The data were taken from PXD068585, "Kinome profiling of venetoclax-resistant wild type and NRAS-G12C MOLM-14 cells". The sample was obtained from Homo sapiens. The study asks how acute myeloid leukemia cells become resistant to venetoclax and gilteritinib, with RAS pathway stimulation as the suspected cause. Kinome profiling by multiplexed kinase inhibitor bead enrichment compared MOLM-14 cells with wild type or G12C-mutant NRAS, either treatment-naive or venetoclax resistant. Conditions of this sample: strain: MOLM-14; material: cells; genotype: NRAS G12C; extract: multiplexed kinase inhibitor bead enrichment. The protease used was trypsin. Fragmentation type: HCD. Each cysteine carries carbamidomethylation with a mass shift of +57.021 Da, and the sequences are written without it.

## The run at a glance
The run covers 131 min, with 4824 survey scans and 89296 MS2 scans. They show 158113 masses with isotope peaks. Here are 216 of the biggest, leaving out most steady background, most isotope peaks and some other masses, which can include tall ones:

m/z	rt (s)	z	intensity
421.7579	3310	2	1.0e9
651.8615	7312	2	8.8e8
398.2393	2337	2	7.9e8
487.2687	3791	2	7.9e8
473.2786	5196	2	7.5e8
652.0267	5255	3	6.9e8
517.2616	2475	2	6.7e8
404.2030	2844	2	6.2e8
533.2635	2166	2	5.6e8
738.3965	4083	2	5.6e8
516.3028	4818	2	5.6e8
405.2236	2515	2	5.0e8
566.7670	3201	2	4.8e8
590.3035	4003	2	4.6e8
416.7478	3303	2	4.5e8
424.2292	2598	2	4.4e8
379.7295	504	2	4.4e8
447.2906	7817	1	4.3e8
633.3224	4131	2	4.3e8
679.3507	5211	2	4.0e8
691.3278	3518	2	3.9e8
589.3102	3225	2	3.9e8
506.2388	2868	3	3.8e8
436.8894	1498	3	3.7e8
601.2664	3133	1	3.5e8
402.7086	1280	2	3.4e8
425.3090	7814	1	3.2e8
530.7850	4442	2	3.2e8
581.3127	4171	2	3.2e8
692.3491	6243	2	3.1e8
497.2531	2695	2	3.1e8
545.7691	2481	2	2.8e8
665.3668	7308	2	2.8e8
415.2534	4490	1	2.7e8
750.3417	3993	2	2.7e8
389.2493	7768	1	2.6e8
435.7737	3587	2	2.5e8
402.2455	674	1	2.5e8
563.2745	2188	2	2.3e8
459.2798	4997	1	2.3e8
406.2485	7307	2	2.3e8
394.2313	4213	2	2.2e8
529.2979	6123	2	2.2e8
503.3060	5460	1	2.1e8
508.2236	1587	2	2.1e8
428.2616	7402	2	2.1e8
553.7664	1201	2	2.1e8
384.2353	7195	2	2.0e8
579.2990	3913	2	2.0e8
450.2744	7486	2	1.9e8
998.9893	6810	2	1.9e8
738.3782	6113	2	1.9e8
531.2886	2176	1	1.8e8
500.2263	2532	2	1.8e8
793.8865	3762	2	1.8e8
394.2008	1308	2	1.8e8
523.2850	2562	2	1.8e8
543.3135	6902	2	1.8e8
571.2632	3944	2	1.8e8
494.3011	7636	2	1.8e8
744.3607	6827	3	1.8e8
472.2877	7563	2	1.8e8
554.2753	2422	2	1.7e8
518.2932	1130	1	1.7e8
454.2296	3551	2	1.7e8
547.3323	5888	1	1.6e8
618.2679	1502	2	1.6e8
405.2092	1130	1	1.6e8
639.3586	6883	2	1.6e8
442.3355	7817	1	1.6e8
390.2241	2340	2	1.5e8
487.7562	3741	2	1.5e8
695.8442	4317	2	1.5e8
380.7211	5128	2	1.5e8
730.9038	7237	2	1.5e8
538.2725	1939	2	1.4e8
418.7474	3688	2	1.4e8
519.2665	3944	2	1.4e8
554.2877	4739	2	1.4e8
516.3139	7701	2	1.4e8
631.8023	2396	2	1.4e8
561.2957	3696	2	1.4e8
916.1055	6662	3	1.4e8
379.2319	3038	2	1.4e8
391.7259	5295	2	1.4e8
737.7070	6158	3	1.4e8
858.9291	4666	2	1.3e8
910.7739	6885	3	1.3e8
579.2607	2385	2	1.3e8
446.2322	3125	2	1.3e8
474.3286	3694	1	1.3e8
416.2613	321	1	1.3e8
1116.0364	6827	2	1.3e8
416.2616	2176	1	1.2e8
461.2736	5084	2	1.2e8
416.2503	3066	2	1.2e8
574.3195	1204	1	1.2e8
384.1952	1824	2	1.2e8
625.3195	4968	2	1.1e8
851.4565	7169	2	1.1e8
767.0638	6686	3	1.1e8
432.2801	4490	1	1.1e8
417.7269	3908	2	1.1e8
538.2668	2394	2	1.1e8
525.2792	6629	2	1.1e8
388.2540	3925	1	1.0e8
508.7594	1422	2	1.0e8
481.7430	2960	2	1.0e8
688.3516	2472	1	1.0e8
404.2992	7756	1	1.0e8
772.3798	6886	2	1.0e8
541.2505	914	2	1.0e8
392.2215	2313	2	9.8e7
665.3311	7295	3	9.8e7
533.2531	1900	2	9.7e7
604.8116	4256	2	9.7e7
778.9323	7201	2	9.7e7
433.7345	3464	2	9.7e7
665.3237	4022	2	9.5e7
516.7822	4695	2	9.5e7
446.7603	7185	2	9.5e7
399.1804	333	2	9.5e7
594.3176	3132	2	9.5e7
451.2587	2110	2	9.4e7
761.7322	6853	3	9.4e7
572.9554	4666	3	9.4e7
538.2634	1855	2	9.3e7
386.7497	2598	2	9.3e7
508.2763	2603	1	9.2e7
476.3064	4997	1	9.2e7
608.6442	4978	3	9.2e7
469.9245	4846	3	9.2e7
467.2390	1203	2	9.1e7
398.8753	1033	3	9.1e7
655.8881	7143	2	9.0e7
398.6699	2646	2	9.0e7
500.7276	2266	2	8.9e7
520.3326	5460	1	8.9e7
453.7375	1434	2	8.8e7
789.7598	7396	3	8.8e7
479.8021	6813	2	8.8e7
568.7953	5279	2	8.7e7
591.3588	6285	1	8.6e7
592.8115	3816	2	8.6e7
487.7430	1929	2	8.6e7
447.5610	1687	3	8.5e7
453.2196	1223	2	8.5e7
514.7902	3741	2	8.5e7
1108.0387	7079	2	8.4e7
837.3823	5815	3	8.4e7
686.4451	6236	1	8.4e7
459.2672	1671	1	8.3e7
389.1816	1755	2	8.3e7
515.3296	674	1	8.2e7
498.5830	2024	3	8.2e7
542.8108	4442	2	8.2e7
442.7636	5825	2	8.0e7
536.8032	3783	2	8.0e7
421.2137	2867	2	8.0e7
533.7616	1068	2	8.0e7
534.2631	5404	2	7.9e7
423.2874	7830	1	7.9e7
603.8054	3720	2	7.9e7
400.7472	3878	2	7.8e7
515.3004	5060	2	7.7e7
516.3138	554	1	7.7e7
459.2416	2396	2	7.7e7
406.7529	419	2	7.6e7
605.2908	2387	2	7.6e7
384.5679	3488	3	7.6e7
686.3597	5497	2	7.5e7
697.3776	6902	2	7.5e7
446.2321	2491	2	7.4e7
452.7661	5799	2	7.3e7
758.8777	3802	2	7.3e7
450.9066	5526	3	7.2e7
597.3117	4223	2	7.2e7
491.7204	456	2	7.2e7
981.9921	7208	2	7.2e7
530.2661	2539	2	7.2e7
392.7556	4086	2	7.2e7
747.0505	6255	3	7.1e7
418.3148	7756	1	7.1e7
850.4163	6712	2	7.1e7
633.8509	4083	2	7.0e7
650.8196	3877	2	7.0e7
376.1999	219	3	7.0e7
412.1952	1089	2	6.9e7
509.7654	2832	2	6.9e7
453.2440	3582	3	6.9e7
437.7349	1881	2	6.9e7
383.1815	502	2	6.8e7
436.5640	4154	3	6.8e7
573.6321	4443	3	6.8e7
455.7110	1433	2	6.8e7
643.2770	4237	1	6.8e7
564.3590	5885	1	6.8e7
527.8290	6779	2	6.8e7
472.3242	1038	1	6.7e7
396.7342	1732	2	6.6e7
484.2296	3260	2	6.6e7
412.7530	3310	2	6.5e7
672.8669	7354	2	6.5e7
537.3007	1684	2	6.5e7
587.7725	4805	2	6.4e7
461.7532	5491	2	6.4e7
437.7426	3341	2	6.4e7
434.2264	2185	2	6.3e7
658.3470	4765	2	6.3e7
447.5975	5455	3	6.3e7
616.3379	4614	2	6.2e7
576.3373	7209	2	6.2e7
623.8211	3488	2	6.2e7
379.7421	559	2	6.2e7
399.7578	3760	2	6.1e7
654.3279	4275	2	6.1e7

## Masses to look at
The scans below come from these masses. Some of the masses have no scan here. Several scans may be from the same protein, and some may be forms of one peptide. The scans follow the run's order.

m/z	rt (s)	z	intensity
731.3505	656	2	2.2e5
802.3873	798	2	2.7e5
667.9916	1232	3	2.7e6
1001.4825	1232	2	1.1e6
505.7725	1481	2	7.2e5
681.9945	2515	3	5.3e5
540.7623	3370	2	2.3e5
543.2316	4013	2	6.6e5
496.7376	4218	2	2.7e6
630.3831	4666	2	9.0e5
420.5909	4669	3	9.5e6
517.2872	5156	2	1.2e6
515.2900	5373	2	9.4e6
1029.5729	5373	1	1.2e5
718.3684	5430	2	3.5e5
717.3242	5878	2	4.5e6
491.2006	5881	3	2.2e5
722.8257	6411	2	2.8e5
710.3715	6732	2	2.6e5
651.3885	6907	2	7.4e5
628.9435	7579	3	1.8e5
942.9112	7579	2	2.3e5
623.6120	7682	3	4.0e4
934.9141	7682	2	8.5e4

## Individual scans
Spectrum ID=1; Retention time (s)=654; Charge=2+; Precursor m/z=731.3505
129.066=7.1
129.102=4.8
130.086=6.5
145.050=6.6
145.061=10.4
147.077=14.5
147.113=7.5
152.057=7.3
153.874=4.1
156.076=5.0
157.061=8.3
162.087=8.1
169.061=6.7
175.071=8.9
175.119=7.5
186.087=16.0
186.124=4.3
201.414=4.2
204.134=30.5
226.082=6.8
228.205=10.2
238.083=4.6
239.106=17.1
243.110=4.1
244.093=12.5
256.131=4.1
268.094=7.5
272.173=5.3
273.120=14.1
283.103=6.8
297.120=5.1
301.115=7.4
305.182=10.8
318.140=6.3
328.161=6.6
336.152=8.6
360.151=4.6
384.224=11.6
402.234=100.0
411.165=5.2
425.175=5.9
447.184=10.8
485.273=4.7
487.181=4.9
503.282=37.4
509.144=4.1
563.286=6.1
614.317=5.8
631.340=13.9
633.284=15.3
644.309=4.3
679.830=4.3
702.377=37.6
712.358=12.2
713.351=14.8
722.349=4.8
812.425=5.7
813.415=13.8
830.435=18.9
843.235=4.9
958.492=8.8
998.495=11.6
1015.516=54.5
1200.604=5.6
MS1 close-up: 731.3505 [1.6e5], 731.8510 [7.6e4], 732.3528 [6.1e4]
Fragment ions:
* 147.11 = y_1+
* 204.13 = y_2+
* 305.18 = y_3+
* 402.23 = y_4+
* 503.28 = y_5+
* 631.34 = y_6+
* 702.38 = y_7+
* 830.44 = y_8+
* 958.49 = y_9+
* 1015.52 = y_10+
* 1200.60 = y_12+
* 175.07 = b_2+
* 447.18 = b_5+
* 129.10 = y_1-H2O+
* 130.09 = y_1-NH3+
* 186.12 = y_2-H2O+
* 384.22 = y_4-H2O+
* 485.27 = y_5-H2O+
* 614.32 = y_6-NH3+
* 812.43 = y_8-H2O+
* 813.42 = y_8-NH3+
* 998.50 = y_10-NH3+
* 563.29 = y_11-H2O++
* 157.06 = b_2-H2O+
* 244.09 = b_3-H2O+
* 301.12 = b_4-H2O+
* 487.18 = b_6-NH3+
* 147.08 = a_2+
* 722.35 = parent-H2O++
* 145.06 = SG internal
* 186.09 = GQ internal
* 243.11 = GQG internal
* 256.13 = PTG internal
* 273.12 = SGQ internal
* 328.16 = QQA internal
* 360.15 = SSGQ internal
Assignment: SSSGQGQQAQTPTGK
Confidence: 99%

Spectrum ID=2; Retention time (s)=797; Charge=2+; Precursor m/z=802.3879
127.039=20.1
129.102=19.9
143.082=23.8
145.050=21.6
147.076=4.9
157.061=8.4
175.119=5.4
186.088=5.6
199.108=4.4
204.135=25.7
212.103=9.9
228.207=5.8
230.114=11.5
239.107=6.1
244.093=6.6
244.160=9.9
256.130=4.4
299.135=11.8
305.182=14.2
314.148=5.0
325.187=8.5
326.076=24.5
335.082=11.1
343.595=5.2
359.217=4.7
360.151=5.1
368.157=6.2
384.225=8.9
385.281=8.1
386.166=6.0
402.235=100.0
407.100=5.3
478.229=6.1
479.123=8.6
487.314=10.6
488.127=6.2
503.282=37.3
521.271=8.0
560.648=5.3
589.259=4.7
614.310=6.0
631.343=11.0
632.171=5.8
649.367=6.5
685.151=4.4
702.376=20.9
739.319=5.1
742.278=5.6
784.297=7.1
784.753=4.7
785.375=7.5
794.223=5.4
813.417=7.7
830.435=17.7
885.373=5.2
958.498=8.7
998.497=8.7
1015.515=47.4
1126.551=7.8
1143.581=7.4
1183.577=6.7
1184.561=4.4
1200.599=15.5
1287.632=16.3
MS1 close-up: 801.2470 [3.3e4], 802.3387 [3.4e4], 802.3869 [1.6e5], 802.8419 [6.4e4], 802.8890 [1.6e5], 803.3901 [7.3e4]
Compared with scan 1, this peptide measures about 142.07 Da heavier. Recurring here: that scan's y_4+, y_5+, y_6+, y_7+, y_8+, y_9+, y_10+ and y_12+. Shifted by that mass: scan 1's b_5+ to 589.26 (b_7+ here).
Fragment ions:
* 204.14 = y_2+
* 305.18 = y_3+
* 402.24 = y_4+
* 503.28 = y_5+
* 631.34 = y_6+
* 702.38 = y_7+
* 830.44 = y_8+
* 958.50 = y_9+
* 1015.52 = y_10+
* 1143.58 = y_11+
* 1200.60 = y_12+
* 1287.63 = y_13+
* 143.08 = b_2+
* 230.11 = b_3+
* 589.26 = b_7+
* 129.10 = y_1-H2O+
* 384.23 = y_4-H2O+
* 614.31 = y_6-NH3+
* 813.42 = y_8-NH3+
* 998.50 = y_10-NH3+
* 1126.55 = y_11-NH3+
* 1183.58 = y_12-NH3+
* 212.10 = b_3-H2O+
* 299.14 = b_4-H2O+
* 386.17 = b_5-H2O+
* 885.37 = b_10-NH3+
* 186.09 = GQ internal
* 199.11 = TP internal
* 256.13 = PTG internal
* 314.15 = QGQ internal
* 360.15 = SSGQ internal
Assignment: AASSSGQGQQAQTPTGK
Confidence: 99%

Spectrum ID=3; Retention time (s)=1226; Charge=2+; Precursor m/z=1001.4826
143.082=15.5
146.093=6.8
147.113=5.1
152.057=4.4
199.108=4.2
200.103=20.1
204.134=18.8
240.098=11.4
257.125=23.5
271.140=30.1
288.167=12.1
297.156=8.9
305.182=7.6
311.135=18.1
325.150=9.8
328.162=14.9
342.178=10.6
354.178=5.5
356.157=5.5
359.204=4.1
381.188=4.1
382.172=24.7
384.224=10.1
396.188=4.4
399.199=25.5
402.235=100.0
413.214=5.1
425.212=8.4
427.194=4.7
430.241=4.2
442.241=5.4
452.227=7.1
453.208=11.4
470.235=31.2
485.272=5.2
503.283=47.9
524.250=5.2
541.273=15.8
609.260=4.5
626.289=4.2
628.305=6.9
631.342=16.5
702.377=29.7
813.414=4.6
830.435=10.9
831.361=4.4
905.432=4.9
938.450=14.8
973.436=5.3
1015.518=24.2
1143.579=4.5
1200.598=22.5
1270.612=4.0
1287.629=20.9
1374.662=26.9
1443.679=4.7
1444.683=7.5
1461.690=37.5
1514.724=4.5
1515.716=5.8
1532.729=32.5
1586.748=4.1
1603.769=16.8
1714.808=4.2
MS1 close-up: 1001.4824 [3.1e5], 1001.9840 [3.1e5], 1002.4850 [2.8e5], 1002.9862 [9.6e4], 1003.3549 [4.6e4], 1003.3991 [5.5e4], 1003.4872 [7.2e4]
Relative to scan 2, the neutral mass is about 398.19 Da heavier. Shared peaks include that scan's y_5+, y_6+, y_7+, y_8+, y_10+, y_11+, y_12+ and y_13+. Shifted by that mass: that scan's b_3+ to 628.31 (b_7+ here).
Fragment ions:
* 147.11 = y_1+
* 204.13 = y_2+
* 305.18 = y_3+
* 402.24 = y_4+
* 503.28 = y_5+
* 631.34 = y_6+
* 702.38 = y_7+
* 830.44 = y_8+
* 1015.52 = y_10+
* 1143.58 = y_11+
* 1200.60 = y_12+
* 1287.63 = y_13+
* 1374.66 = y_14+
* 1461.69 = y_15+
* 1532.73 = y_16+
* 1603.77 = y_17+
* 143.08 = b_2+
* 271.14 = b_3+
* 399.20 = b_4+
* 470.24 = b_5+
* 541.27 = b_6+
* 628.31 = b_7+
* 384.22 = y_4-H2O+
* 485.27 = y_5-H2O+
* 813.41 = y_8-NH3+
* 1270.61 = y_13-NH3+
* 1443.68 = y_15-H2O+
* 1514.72 = y_16-H2O+
* 1515.72 = y_16-NH3+
* 1586.75 = y_17-NH3+
* 1714.81 = y_18-NH3+
* 381.19 = b_4-H2O+
* 382.17 = b_4-NH3+
* 452.23 = b_5-H2O+
* 453.21 = b_5-NH3+
* 524.25 = b_6-NH3+
* 442.24 = a_5+
* 199.11 = TP internal
* 200.10 = AQ internal
* 257.13 = QQ internal
* 328.16 = AQQ internal
* 1444.68 = y_15-H2O+ M+1
Assignment: AAQQAASSSGQGQQAQTPTGK
Confidence: 99%

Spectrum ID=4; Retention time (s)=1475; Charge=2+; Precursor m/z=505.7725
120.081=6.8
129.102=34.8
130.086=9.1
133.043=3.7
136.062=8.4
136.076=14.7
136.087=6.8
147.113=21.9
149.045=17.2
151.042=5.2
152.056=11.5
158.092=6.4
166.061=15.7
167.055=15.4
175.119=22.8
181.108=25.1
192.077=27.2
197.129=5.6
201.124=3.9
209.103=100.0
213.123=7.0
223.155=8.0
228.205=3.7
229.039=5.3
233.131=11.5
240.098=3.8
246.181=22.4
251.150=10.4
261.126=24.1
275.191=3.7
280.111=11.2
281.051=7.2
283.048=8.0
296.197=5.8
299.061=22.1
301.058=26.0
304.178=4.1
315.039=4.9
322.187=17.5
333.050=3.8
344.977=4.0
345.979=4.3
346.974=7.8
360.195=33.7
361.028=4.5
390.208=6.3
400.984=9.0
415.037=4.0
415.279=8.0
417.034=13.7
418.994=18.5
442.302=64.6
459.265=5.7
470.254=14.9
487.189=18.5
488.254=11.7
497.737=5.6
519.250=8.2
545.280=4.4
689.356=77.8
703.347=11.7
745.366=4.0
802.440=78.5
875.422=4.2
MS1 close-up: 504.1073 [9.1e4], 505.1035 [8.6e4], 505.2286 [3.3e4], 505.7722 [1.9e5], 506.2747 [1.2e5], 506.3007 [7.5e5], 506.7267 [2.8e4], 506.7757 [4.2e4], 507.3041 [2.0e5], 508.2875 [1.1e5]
Fragment ions:
* 175.12 = y_1+
* 390.21 = y_3+
* 519.25 = y_4+
* 689.36 = y_6+
* 802.44 = y_7+
* 470.25 = y_8++
* 209.10 = b_2+
* 322.19 = b_3+
* 158.09 = y_1-NH3+
* 304.18 = b_3-H2O+
* 181.11 = a_2+
Assignment: AHLGIEQSR
Confidence: 99%

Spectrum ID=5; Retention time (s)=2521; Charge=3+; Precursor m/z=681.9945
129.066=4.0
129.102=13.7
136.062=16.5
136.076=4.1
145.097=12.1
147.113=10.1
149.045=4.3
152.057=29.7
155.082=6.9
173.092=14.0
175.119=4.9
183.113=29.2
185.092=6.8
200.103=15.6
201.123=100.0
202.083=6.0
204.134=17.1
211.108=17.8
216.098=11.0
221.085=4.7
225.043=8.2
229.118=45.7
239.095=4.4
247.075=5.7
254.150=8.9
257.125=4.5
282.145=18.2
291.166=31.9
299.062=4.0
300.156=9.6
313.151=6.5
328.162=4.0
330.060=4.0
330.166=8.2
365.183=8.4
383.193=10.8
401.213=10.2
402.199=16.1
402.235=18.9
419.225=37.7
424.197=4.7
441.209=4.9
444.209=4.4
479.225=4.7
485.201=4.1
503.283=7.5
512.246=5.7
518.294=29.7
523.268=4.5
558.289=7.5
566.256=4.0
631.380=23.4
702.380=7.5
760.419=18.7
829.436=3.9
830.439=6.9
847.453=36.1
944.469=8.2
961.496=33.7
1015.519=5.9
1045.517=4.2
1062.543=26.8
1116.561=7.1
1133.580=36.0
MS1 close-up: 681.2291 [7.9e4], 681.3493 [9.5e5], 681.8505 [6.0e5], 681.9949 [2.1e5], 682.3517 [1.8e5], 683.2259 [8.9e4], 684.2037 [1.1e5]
Fragment ions:
* 147.11 = y_1+
* 204.13 = y_2+
* 402.24 = y_4+
* 503.28 = y_5+
* 702.38 = y_7+
* 830.44 = y_8+
* 1015.52 = y_10+
* 185.09 = b_2+
* 313.15 = b_3+
* 441.21 = b_4+
* 512.25 = b_5+
* 129.10 = y_1-H2O+
* 566.26 = b_6-NH3+
Assignment: [Acetyl]-AAQQAASSSGQGQQAQTPTGK
Confidence: 35%

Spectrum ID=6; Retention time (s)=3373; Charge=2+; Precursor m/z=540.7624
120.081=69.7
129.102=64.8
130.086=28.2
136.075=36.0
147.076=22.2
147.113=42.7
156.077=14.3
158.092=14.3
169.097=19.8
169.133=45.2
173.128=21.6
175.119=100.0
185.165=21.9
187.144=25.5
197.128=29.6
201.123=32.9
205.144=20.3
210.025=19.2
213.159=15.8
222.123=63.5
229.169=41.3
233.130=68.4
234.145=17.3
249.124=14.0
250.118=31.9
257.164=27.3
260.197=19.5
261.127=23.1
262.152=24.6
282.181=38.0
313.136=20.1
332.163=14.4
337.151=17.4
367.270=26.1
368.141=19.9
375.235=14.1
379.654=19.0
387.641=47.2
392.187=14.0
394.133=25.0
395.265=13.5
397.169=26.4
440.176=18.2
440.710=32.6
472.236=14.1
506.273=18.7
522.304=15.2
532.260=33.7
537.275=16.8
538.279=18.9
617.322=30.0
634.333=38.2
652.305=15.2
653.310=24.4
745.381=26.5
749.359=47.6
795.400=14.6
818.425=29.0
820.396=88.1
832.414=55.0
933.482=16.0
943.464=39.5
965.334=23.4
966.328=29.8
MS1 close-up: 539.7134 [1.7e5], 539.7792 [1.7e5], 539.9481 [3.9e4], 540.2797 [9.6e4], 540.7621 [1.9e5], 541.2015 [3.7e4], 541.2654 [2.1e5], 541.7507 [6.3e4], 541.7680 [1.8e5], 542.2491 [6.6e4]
Fragment ions:
* 175.12 = y_1+
* 262.15 = y_2+
* 375.24 = y_3+
* 506.27 = y_4+
* 634.33 = y_5+
* 749.36 = y_6+
* 820.40 = y_7+
* 933.48 = y_8+
* 261.13 = b_2+
* 332.16 = b_3+
* 158.09 = y_1-NH3+
* 197.13 = b_2-CH4SO+
* 233.13 = a_2+
Assignment: M[Oxidation]LADQMISR
Confidence: 99%

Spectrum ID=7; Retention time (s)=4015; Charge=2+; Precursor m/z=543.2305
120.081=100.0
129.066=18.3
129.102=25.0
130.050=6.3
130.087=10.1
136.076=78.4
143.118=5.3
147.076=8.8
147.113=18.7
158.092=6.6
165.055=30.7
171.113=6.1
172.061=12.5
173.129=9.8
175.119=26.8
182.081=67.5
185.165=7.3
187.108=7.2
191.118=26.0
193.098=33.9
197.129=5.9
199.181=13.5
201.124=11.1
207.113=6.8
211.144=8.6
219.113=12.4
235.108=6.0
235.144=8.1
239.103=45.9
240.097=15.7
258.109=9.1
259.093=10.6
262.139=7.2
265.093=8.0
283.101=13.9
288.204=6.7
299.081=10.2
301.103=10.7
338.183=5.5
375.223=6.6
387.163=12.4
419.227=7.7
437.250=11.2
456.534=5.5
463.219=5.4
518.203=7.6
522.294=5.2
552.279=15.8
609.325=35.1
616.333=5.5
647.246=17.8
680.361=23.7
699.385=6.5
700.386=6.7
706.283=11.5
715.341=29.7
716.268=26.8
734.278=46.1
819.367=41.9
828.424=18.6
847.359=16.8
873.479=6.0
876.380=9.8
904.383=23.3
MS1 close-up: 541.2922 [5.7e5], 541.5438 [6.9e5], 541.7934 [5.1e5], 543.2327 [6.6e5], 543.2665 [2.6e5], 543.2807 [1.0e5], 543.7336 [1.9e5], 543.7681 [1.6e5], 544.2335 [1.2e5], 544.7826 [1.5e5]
Fragment ions:
* 182.08 = y_1+
* 239.10 = y_2+
* 387.16 = b_3+
* 518.20 = b_4+
* 647.25 = b_5+
* 734.28 = b_6+
* 847.36 = b_7+
* 904.38 = b_8+
* 716.27 = b_6-H2O+
* 706.28 = a_6+
* 819.37 = a_7+
* 136.08 = Y immonium
Assignment: RDDMESLGY
Confidence: 99%

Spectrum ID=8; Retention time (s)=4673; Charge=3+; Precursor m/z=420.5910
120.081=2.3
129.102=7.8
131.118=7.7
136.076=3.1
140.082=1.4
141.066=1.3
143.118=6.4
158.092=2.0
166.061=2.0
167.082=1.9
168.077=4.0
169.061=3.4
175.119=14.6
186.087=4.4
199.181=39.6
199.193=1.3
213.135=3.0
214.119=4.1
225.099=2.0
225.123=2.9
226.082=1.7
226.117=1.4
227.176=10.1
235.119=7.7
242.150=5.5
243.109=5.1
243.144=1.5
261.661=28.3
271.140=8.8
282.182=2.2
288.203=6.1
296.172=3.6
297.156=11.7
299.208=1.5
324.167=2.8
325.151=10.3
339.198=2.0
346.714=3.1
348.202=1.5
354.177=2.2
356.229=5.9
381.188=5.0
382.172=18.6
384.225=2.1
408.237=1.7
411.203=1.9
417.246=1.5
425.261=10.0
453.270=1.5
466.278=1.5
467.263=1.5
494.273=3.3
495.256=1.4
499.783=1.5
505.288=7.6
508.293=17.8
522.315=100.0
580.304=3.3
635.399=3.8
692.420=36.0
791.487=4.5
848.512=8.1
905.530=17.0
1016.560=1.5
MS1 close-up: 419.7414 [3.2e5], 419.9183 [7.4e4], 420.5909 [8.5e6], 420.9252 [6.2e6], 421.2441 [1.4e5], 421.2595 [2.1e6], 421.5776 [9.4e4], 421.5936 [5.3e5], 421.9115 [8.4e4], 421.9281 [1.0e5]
Fragment ions:
* 175.12 = y_1+
* 288.20 = y_2+
* 425.26 = y_3+
* 213.14 = y_3++
* 522.32 = y_4+
* 261.66 = y_4++
* 635.40 = y_5+
* 692.42 = y_6+
* 346.71 = y_6++
* 791.49 = y_7+
* 848.51 = y_8+
* 905.53 = y_9+
* 453.27 = y_9++
* 227.18 = b_2+
* 158.09 = y_1-NH3+
* 408.24 = y_3-NH3+
* 505.29 = y_4-NH3+
* 1016.56 = y_10-NH3+
* 199.18 = a_2+
* 186.09 = QG internal
* 214.12 = GGV internal
* 235.12 = PH internal
* 242.15 = LQ internal
* 243.11 = QGG internal
* 271.14 = GGVG internal
* 348.20 = IPH internal
Assignment: ILQGGVGIPHIR
Confidence: 99%

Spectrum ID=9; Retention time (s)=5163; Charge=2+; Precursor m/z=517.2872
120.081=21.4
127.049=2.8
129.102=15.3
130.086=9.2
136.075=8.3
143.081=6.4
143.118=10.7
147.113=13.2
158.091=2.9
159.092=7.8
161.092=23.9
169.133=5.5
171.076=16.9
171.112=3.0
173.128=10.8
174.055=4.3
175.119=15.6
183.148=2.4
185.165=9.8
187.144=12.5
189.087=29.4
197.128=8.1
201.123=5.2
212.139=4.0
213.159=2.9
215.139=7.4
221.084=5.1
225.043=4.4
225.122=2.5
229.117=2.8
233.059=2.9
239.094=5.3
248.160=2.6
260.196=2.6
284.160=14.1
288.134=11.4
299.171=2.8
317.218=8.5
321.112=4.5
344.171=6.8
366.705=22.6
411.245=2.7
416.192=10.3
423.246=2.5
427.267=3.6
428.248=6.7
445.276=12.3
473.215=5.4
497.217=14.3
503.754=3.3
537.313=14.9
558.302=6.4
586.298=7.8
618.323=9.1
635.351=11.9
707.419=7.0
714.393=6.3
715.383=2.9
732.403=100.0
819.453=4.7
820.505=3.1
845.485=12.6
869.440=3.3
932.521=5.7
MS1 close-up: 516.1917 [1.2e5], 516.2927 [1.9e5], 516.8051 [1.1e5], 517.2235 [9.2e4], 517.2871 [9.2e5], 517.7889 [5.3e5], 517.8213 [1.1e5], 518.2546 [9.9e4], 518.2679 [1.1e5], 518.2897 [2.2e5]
Fragment ions:
* 147.11 = y_1+
* 260.20 = y_2+
* 317.22 = y_3+
* 445.28 = y_4+
* 635.35 = y_5+
* 732.40 = y_6+
* 366.71 = y_6++
* 845.49 = y_7+
* 423.25 = y_7++
* 932.52 = y_8+
* 189.09 = b_2+
* 129.10 = y_1-H2O+
* 130.09 = y_1-NH3+
* 427.27 = y_4-H2O+
* 428.25 = y_4-NH3+
* 618.32 = y_5-NH3+
* 715.38 = y_6-NH3+
* 171.08 = b_2-H2O+
* 284.16 = b_3-H2O+
* 161.09 = a_2+
* 143.12 = GL-CO internal
* 171.11 = GL internal
* 173.13 = SL-CO internal
* 201.12 = SL internal
* 288.13 = PW[Trp->Kynurenin] internal
* 299.17 = QGL internal
* 416.19 = PW[Trp->Kynurenin]Q internal
* 473.22 = PW[Trp->Kynurenin]QG internal
* 586.30 = PW[Trp->Kynurenin]QGL internal
* 159.09 = W immonium
Assignment: TSLPW[Trp->Kynurenin]QGLK
Confidence: 90%

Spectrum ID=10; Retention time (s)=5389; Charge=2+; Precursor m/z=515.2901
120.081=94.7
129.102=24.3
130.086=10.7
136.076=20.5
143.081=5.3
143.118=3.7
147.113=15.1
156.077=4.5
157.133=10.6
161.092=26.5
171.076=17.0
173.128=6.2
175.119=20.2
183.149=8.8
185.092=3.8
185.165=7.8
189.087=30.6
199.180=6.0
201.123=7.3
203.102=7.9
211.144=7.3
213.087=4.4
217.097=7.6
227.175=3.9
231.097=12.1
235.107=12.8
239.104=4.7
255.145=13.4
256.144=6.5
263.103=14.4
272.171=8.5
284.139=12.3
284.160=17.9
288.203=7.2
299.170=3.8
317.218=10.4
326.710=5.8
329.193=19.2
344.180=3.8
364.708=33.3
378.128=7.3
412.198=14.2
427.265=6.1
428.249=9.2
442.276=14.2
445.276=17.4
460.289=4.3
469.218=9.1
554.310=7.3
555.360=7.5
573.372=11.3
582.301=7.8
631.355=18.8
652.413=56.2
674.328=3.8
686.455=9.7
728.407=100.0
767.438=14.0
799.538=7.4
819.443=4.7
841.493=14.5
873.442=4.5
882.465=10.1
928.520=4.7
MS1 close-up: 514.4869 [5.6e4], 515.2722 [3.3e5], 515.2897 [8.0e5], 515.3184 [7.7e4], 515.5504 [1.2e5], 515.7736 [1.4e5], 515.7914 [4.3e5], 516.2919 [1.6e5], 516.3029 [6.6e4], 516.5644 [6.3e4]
Relative to scan 9, the neutral mass is about 3.99 Da lighter. Recurring here: scan 9's b_2+, y_1+, y_3+ and y_4+. Shifted by that mass, divided by the ion's charge: scan 9's y_5+ to 631.36, y_6+ to 728.41, y_6++ to 364.71, y_7+ to 841.49, y_8+ to 928.52.
Fragment ions:
* 147.11 = y_1+
* 317.22 = y_3+
* 445.28 = y_4+
* 631.36 = y_5+
* 728.41 = y_6+
* 364.71 = y_6++
* 841.49 = y_7+
* 928.52 = y_8+
* 189.09 = b_2+
* 129.10 = y_1-H2O+
* 130.09 = y_1-NH3+
* 427.27 = y_4-H2O+
* 428.25 = y_4-NH3+
* 171.08 = b_2-H2O+
* 284.16 = b_3-H2O+
* 161.09 = a_2+
* 299.17 = QGL internal
* 412.20 = PWQ internal
* 469.22 = PWQG internal
* 582.30 = PWQGL internal
Assignment: TSLPWQGLK
Confidence: 99%
Probably mixed in: FDDPLLGPR [z=2] - y_1+ 175.12, b_2+ 263.10, y_2+ 272.17, y_3+ 329.19, b_3+ 378.13, y_4+ 442.28, y_5+ 555.36, y_6+ 652.41, y_7+ 767.44, y_8+ 882.47

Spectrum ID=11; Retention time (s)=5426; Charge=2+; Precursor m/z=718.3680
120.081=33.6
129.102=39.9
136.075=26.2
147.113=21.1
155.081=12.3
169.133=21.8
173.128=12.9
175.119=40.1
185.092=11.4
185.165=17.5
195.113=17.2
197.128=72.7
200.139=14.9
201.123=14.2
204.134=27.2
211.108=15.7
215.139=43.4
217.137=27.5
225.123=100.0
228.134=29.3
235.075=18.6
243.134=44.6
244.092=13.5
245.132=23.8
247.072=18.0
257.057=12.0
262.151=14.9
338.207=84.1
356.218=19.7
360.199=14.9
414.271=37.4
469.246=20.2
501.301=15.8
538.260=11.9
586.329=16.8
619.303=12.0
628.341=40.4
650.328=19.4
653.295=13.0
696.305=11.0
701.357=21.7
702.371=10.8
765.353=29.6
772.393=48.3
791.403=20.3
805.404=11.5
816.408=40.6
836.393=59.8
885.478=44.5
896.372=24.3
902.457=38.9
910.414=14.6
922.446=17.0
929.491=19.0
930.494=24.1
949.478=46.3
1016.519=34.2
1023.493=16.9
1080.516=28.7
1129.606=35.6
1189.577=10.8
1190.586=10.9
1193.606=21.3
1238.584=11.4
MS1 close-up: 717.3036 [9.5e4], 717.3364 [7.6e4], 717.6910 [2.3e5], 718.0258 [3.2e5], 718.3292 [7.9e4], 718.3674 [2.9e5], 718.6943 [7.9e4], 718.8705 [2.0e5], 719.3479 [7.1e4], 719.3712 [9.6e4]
Fragment ions:
* 175.12 = y_1+
* 262.15 = y_2+
* 650.33 = y_5+
* 765.35 = y_6+
* 836.39 = y_7+
* 949.48 = y_8+
* 1080.52 = y_9+
* 1193.61 = y_10+
* 243.13 = b_2+
* 356.22 = b_3+
* 586.33 = y_5-CH4SO+
* 701.36 = y_6-CH4SO+
* 772.39 = y_7-CH4SO+
* 885.48 = y_8-CH4SO+
* 1016.52 = y_9-CH4SO+
* 1129.61 = y_10-CH4SO+
* 225.12 = b_2-H2O+
* 338.21 = b_3-H2O+
* 469.25 = b_4-H2O+
* 215.14 = a_2+
Assignment: [Acetyl]-TVLMLADQM[Oxidation]ISR
Confidence: 55%

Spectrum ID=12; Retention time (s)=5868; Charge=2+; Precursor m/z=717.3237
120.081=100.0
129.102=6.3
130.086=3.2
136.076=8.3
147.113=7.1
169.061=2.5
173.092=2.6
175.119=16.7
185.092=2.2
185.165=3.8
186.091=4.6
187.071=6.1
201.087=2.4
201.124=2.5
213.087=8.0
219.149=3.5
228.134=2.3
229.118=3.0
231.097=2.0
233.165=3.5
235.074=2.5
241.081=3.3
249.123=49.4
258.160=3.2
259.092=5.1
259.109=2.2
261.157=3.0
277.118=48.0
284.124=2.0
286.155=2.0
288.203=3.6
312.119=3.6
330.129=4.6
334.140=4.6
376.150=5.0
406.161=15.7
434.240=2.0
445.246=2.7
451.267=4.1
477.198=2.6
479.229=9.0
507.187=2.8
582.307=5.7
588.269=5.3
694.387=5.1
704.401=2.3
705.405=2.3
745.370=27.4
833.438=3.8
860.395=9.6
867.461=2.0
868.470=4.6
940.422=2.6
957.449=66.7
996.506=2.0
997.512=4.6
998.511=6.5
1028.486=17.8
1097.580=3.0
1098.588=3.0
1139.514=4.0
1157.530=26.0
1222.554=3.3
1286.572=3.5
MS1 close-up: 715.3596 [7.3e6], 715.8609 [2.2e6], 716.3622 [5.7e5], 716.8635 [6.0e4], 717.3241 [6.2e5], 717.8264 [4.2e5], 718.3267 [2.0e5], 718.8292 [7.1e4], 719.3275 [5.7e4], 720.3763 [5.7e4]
Fragment ions:
* 175.12 = y_1+
* 288.20 = y_2+
* 451.27 = y_3+
* 582.31 = y_4+
* 745.37 = y_5+
* 860.40 = y_6+
* 957.45 = y_7+
* 479.23 = y_7++
* 1028.49 = y_8+
* 1157.53 = y_9+
* 1286.57 = y_10+
* 277.12 = b_2+
* 406.16 = b_3+
* 477.20 = b_4+
* 434.24 = y_3-NH3+
* 940.42 = y_7-NH3+
* 1139.51 = y_9-H2O+
* 259.11 = b_2-H2O+
* 249.12 = a_2+
* 173.09 = EA-CO internal
* 185.09 = PD-CO internal
* 201.09 = EA internal
* 213.09 = PD internal
* 231.10 = EE-CO internal
* 241.08 = EE-H2O internal
* 259.09 = EE internal
* 284.12 = APD internal
* 312.12 = EEA-H2O internal
* 330.13 = EEA internal
* 376.15 = PDY internal
* 507.19 = PDYM internal
* 120.08 = F immonium
* 136.08 = Y immonium
Assignment: FEEAPDYMYLR
Confidence: 99%

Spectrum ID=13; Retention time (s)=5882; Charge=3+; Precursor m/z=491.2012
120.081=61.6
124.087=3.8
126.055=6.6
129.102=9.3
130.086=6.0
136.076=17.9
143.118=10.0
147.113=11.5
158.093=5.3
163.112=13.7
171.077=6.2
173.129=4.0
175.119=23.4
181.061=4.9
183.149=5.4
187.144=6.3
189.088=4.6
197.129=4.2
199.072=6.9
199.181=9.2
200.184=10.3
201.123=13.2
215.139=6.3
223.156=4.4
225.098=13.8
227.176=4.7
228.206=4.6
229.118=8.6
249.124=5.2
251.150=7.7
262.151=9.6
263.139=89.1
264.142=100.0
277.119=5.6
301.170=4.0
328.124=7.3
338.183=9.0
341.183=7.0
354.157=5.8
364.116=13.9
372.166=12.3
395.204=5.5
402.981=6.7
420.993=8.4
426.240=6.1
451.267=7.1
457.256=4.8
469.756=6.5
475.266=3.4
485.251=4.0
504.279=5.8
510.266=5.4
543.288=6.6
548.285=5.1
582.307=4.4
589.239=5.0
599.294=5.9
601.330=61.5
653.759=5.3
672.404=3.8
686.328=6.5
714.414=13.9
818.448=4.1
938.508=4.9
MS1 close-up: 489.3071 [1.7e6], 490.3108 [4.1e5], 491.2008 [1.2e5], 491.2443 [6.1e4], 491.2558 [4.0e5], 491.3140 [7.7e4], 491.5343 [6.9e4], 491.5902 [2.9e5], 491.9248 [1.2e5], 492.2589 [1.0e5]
Fragment ions:
* 175.12 = y_1+
* 451.27 = y_3+
* 582.31 = y_4+
* 277.12 = b_2+
* 158.09 = y_1-NH3+
* 589.24 = y_9-H2O++
* 653.76 = y_10-H2O++
* 249.12 = a_2+
* 120.08 = F immonium
* 136.08 = Y immonium
Assignment: FEEAPDYMYLR with a calcium ion in place of two protons (+37.947 Da); the site is not settled
Confidence: 40%

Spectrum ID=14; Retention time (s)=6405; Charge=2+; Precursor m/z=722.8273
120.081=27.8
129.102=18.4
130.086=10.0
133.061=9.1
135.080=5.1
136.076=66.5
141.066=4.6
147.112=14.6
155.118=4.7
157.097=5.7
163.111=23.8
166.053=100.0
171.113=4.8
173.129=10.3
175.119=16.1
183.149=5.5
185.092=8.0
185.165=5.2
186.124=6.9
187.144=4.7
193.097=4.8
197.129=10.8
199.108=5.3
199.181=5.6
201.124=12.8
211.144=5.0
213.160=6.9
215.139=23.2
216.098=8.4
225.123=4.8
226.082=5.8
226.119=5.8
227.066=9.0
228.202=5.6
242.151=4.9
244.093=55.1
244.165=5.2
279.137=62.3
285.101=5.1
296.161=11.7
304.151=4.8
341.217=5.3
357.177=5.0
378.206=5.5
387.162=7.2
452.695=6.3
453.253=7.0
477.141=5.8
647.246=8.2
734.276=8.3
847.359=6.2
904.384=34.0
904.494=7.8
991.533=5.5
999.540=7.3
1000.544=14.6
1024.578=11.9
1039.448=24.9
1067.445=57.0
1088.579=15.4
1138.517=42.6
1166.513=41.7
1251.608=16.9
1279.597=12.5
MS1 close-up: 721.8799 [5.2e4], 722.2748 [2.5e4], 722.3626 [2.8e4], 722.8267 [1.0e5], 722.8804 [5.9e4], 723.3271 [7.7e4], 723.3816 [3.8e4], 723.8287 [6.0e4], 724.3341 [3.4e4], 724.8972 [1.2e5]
Compared with scan 7, the neutral mass is about 359.19 Da heavier. Shared peaks include scan 7's b_3+, b_5+, b_6+, b_7+ and b_8+.
Fragment ions:
* 166.05 = y_1+
* 279.14 = y_2+
* 378.21 = y_3+
* 387.16 = b_3+
* 647.25 = b_5+
* 734.28 = b_6+
* 847.36 = b_7+
* 904.38 = b_8+
* 452.70 = b_8++
* 1067.45 = b_9+
* 1166.51 = b_10+
* 1279.60 = b_11+
* 215.14 = y_2-CH4SO+
* 1039.45 = a_9+
* 1138.52 = a_10+
* 1251.61 = a_11+
* 171.11 = LG internal
* 173.13 = SL-CO internal
* 185.17 = VL-CO internal
* 201.12 = SL internal
* 213.16 = VL internal
* 136.08 = Y immonium
Assignment: RDDMESLGYVLM[Oxidation]
Confidence: 99%

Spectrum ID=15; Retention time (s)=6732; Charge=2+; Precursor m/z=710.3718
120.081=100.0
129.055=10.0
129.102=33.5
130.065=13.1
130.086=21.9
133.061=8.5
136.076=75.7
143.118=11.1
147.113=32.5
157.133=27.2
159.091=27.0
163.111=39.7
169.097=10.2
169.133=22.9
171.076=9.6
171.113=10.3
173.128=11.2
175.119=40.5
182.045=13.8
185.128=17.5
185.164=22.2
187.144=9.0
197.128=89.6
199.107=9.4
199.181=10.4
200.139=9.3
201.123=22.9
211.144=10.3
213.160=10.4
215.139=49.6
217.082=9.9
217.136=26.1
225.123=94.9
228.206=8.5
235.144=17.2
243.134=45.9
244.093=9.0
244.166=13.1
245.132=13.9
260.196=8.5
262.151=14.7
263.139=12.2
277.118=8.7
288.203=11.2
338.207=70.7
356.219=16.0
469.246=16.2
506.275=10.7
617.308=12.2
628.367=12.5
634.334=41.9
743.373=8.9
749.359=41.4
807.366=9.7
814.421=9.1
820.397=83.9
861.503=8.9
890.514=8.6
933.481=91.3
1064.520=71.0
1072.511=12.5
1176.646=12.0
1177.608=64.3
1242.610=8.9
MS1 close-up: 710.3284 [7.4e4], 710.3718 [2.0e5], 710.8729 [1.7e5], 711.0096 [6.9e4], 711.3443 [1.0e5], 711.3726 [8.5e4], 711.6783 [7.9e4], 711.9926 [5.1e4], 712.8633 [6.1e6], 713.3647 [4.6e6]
Compared with scan 6, the neutral mass is about 339.22 Da heavier. Shared peaks include that scan's y_1+, y_2+, y_4+, y_5+, y_6+, y_7+ and y_8+.
Fragment ions:
* 175.12 = y_1+
* 262.15 = y_2+
* 506.28 = y_4+
* 634.33 = y_5+
* 749.36 = y_6+
* 820.40 = y_7+
* 933.48 = y_8+
* 1064.52 = y_9+
* 1177.61 = y_10+
* 243.13 = b_2+
* 356.22 = b_3+
* 617.31 = y_5-NH3+
* 225.12 = b_2-H2O+
* 338.21 = b_3-H2O+
* 469.25 = b_4-H2O+
* 215.14 = a_2+
* 157.13 = LA-CO internal
* 173.13 = IS-CO internal
* 185.13 = LA internal
* 185.16 = VL-CO internal
* 201.12 = IS internal
* 213.16 = VL internal
* 217.14 = LM-CO internal
* 244.09 = DQ internal
* 245.13 = LM internal
Assignment: [Acetyl]-TVLMLADQMISR
Confidence: 50%

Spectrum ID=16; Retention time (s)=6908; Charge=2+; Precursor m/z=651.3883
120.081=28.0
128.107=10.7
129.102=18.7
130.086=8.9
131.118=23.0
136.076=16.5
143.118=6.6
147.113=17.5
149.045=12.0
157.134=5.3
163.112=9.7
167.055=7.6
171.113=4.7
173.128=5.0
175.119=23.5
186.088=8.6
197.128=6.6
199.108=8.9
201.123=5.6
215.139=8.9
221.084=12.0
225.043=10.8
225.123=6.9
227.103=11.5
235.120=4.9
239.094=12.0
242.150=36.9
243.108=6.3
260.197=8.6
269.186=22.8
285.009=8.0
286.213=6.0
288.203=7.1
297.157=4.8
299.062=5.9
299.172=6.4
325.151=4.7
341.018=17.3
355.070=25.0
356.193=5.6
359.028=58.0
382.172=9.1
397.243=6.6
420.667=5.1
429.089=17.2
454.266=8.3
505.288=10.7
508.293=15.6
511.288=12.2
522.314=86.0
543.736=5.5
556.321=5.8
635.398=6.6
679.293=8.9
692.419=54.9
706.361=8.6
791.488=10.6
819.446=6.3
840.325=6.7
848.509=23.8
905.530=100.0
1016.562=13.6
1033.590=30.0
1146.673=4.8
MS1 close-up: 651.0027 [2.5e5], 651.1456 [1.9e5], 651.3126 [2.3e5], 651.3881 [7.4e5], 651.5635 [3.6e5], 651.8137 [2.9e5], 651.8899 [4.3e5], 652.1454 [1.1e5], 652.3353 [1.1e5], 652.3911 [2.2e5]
Against scan 8, the neutral mass is about 42.01 Da heavier. Shared peaks include that scan's y_1+, y_2+, y_4+, y_5+, y_6+, y_7+, y_8+ and y_9+. Shifted by that mass: scan 8's b_2+ to 269.19.
Fragment ions:
* 175.12 = y_1+
* 288.20 = y_2+
* 522.31 = y_4+
* 635.40 = y_5+
* 692.42 = y_6+
* 791.49 = y_7+
* 848.51 = y_8+
* 905.53 = y_9+
* 1033.59 = y_10+
* 1146.67 = y_11+
* 269.19 = b_2+
* 397.24 = b_3+
* 454.27 = b_4+
* 511.29 = b_5+
* 505.29 = y_4-NH3+
* 1016.56 = y_10-NH3+
* 128.11 = a_1+
* 143.12 = GI-CO internal
* 171.11 = GI internal
* 186.09 = QG internal
* 235.12 = PH internal
* 242.15 = LQ internal
* 243.11 = QGG internal
* 299.17 = LQG internal
* 356.19 = LQGG internal
Assignment: [Acetyl]-ILQGGVGIPHIR
Confidence: 90%

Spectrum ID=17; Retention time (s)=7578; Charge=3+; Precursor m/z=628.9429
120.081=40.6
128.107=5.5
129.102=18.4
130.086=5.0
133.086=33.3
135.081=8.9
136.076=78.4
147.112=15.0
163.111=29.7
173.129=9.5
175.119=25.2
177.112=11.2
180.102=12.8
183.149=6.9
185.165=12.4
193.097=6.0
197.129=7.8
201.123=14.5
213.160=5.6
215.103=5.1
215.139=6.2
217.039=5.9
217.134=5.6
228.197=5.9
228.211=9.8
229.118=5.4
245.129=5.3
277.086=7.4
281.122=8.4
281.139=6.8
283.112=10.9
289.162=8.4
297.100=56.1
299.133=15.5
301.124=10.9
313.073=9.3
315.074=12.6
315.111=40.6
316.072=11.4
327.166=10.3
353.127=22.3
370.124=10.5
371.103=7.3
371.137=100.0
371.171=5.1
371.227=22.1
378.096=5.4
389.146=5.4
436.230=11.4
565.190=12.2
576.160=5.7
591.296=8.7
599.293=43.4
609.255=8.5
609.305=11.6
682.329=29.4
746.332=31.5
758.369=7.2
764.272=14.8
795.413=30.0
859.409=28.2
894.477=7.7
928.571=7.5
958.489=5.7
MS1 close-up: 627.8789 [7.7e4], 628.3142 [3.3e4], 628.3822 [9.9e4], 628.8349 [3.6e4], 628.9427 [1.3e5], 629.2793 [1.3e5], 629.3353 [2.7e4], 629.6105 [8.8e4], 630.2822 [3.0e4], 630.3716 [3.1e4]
Fragment ions:
* 175.12 = y_1+
* 289.16 = y_2+
* 436.23 = y_3+
* 599.29 = y_4+
* 746.33 = y_5+
* 859.41 = y_6+
* 958.49 = y_7+
* 378.10 = b_3+
* 764.27 = b_7+
* 682.33 = y_5-CH4SO+
* 795.41 = y_6-CH4SO+
* 894.48 = y_7-CH4SO+
* 576.16 = b_5-H2O+
* 120.08 = F immonium
* 136.08 = Y immonium
Assignment: DDM[Oxidation]ESLGYVLM[Oxidation]YFNR
Confidence: 99%

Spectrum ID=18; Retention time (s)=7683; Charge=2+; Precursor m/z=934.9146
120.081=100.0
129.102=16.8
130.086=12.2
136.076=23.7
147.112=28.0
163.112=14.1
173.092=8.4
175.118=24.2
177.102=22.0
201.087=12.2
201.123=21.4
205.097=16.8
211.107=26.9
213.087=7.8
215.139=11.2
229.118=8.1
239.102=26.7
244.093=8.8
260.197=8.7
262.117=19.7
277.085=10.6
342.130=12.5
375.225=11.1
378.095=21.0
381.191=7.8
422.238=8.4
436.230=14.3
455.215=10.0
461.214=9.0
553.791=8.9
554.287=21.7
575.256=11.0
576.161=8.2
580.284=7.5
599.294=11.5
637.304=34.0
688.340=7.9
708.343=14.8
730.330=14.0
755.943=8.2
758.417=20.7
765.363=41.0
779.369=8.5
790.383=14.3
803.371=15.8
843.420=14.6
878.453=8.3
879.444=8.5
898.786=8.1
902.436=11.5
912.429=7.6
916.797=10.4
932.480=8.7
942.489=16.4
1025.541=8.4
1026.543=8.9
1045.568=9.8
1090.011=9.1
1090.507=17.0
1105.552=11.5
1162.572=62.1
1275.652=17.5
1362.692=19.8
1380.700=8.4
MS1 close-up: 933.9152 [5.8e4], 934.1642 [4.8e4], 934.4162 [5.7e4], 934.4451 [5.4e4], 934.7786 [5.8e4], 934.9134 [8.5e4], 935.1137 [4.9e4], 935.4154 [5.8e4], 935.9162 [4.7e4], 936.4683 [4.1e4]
Relative to scan 17, the neutral mass is about 15.99 Da lighter. Recurring here: that scan's b_3+, y_1+, y_3+ and y_4+. Moved by the same mass: that scan's y_5+ to 730.33, y_6+ to 843.42, y_7+ to 942.49.
Fragment ions:
* 175.12 = y_1+
* 436.23 = y_3+
* 599.29 = y_4+
* 730.33 = y_5+
* 843.42 = y_6+
* 942.49 = y_7+
* 1105.55 = y_8+
* 1162.57 = y_9+
* 1275.65 = y_10+
* 1362.69 = y_11+
* 378.10 = b_3+
* 576.16 = b_5-H2O+
* 120.08 = F immonium
* 136.08 = Y immonium
Assignment: DDM[Oxidation]ESLGYVLMYFNR
Confidence: 99%

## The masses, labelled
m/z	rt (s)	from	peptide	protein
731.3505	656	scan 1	SSSGQGQQAQTPTGK	CSNK1A1
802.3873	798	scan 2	AASSSGQGQQAQTPTGK	CSNK1A1
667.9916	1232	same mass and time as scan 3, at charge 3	AAQQAASSSGQGQQAQTPTGK	CSNK1A1
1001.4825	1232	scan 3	AAQQAASSSGQGQQAQTPTGK	CSNK1A1
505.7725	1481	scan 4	AHLGIEQSR	CSNK1A1 (or a close relative)
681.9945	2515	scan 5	[Acetyl]-AAQQAASSSGQGQQAQTPTGK (only a guess)	CSNK1A1, if the peptide is right
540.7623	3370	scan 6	M[Oxidation]LADQMISR	CSNK1A1 (or a close relative)
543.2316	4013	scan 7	RDDMESLGY	CSNK1A1 (or a close relative)
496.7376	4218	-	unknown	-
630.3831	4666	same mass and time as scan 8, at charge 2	ILQGGVGIPHIR	CSNK1A1
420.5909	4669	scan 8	ILQGGVGIPHIR	CSNK1A1
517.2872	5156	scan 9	TSLPW[Trp->Kynurenin]QGLK	CSNK1A1
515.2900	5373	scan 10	TSLPWQGLK	CSNK1A1
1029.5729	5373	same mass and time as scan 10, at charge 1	TSLPWQGLK	CSNK1A1
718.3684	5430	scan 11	[Acetyl]-TVLMLADQM[Oxidation]ISR (uncertain)	CSNK1A1 (or a close relative), if the peptide is right
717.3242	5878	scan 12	FEEAPDYMYLR	CSNK1A1
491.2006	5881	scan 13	FEEAPDYMYLR, carrying a calcium ion in place of two protons (+37.947 Da) at an undetermined site (only a guess)	CSNK1A1, if the peptide is right
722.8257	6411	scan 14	RDDMESLGYVLM[Oxidation]	CSNK1A1
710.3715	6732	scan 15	[Acetyl]-TVLMLADQMISR (uncertain)	CSNK1A1 (or a close relative), if the peptide is right
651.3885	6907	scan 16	[Acetyl]-ILQGGVGIPHIR	CSNK1A1
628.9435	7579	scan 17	DDM[Oxidation]ESLGYVLM[Oxidation]YFNR	CSNK1A1
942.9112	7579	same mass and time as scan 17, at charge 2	DDM[Oxidation]ESLGYVLM[Oxidation]YFNR	CSNK1A1
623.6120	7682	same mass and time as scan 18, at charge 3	DDM[Oxidation]ESLGYVLMYFNR	CSNK1A1
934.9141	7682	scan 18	DDM[Oxidation]ESLGYVLMYFNR	CSNK1A1

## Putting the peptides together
- Scans 1, 2, 3, 4, 6, 7, 8, 9, 10, 12, 14, 16, 17 and 18: 11 peptides of Casein kinase I isoform alpha (CSNK1A1, P48729). These scans cover residues 66-77, 115-123, 192-225, 268-278 and 305-325 of its 337 residues. 3 of the peptides could also come from a close relative. Scans 5, 11, 13 and 15 may belong here too.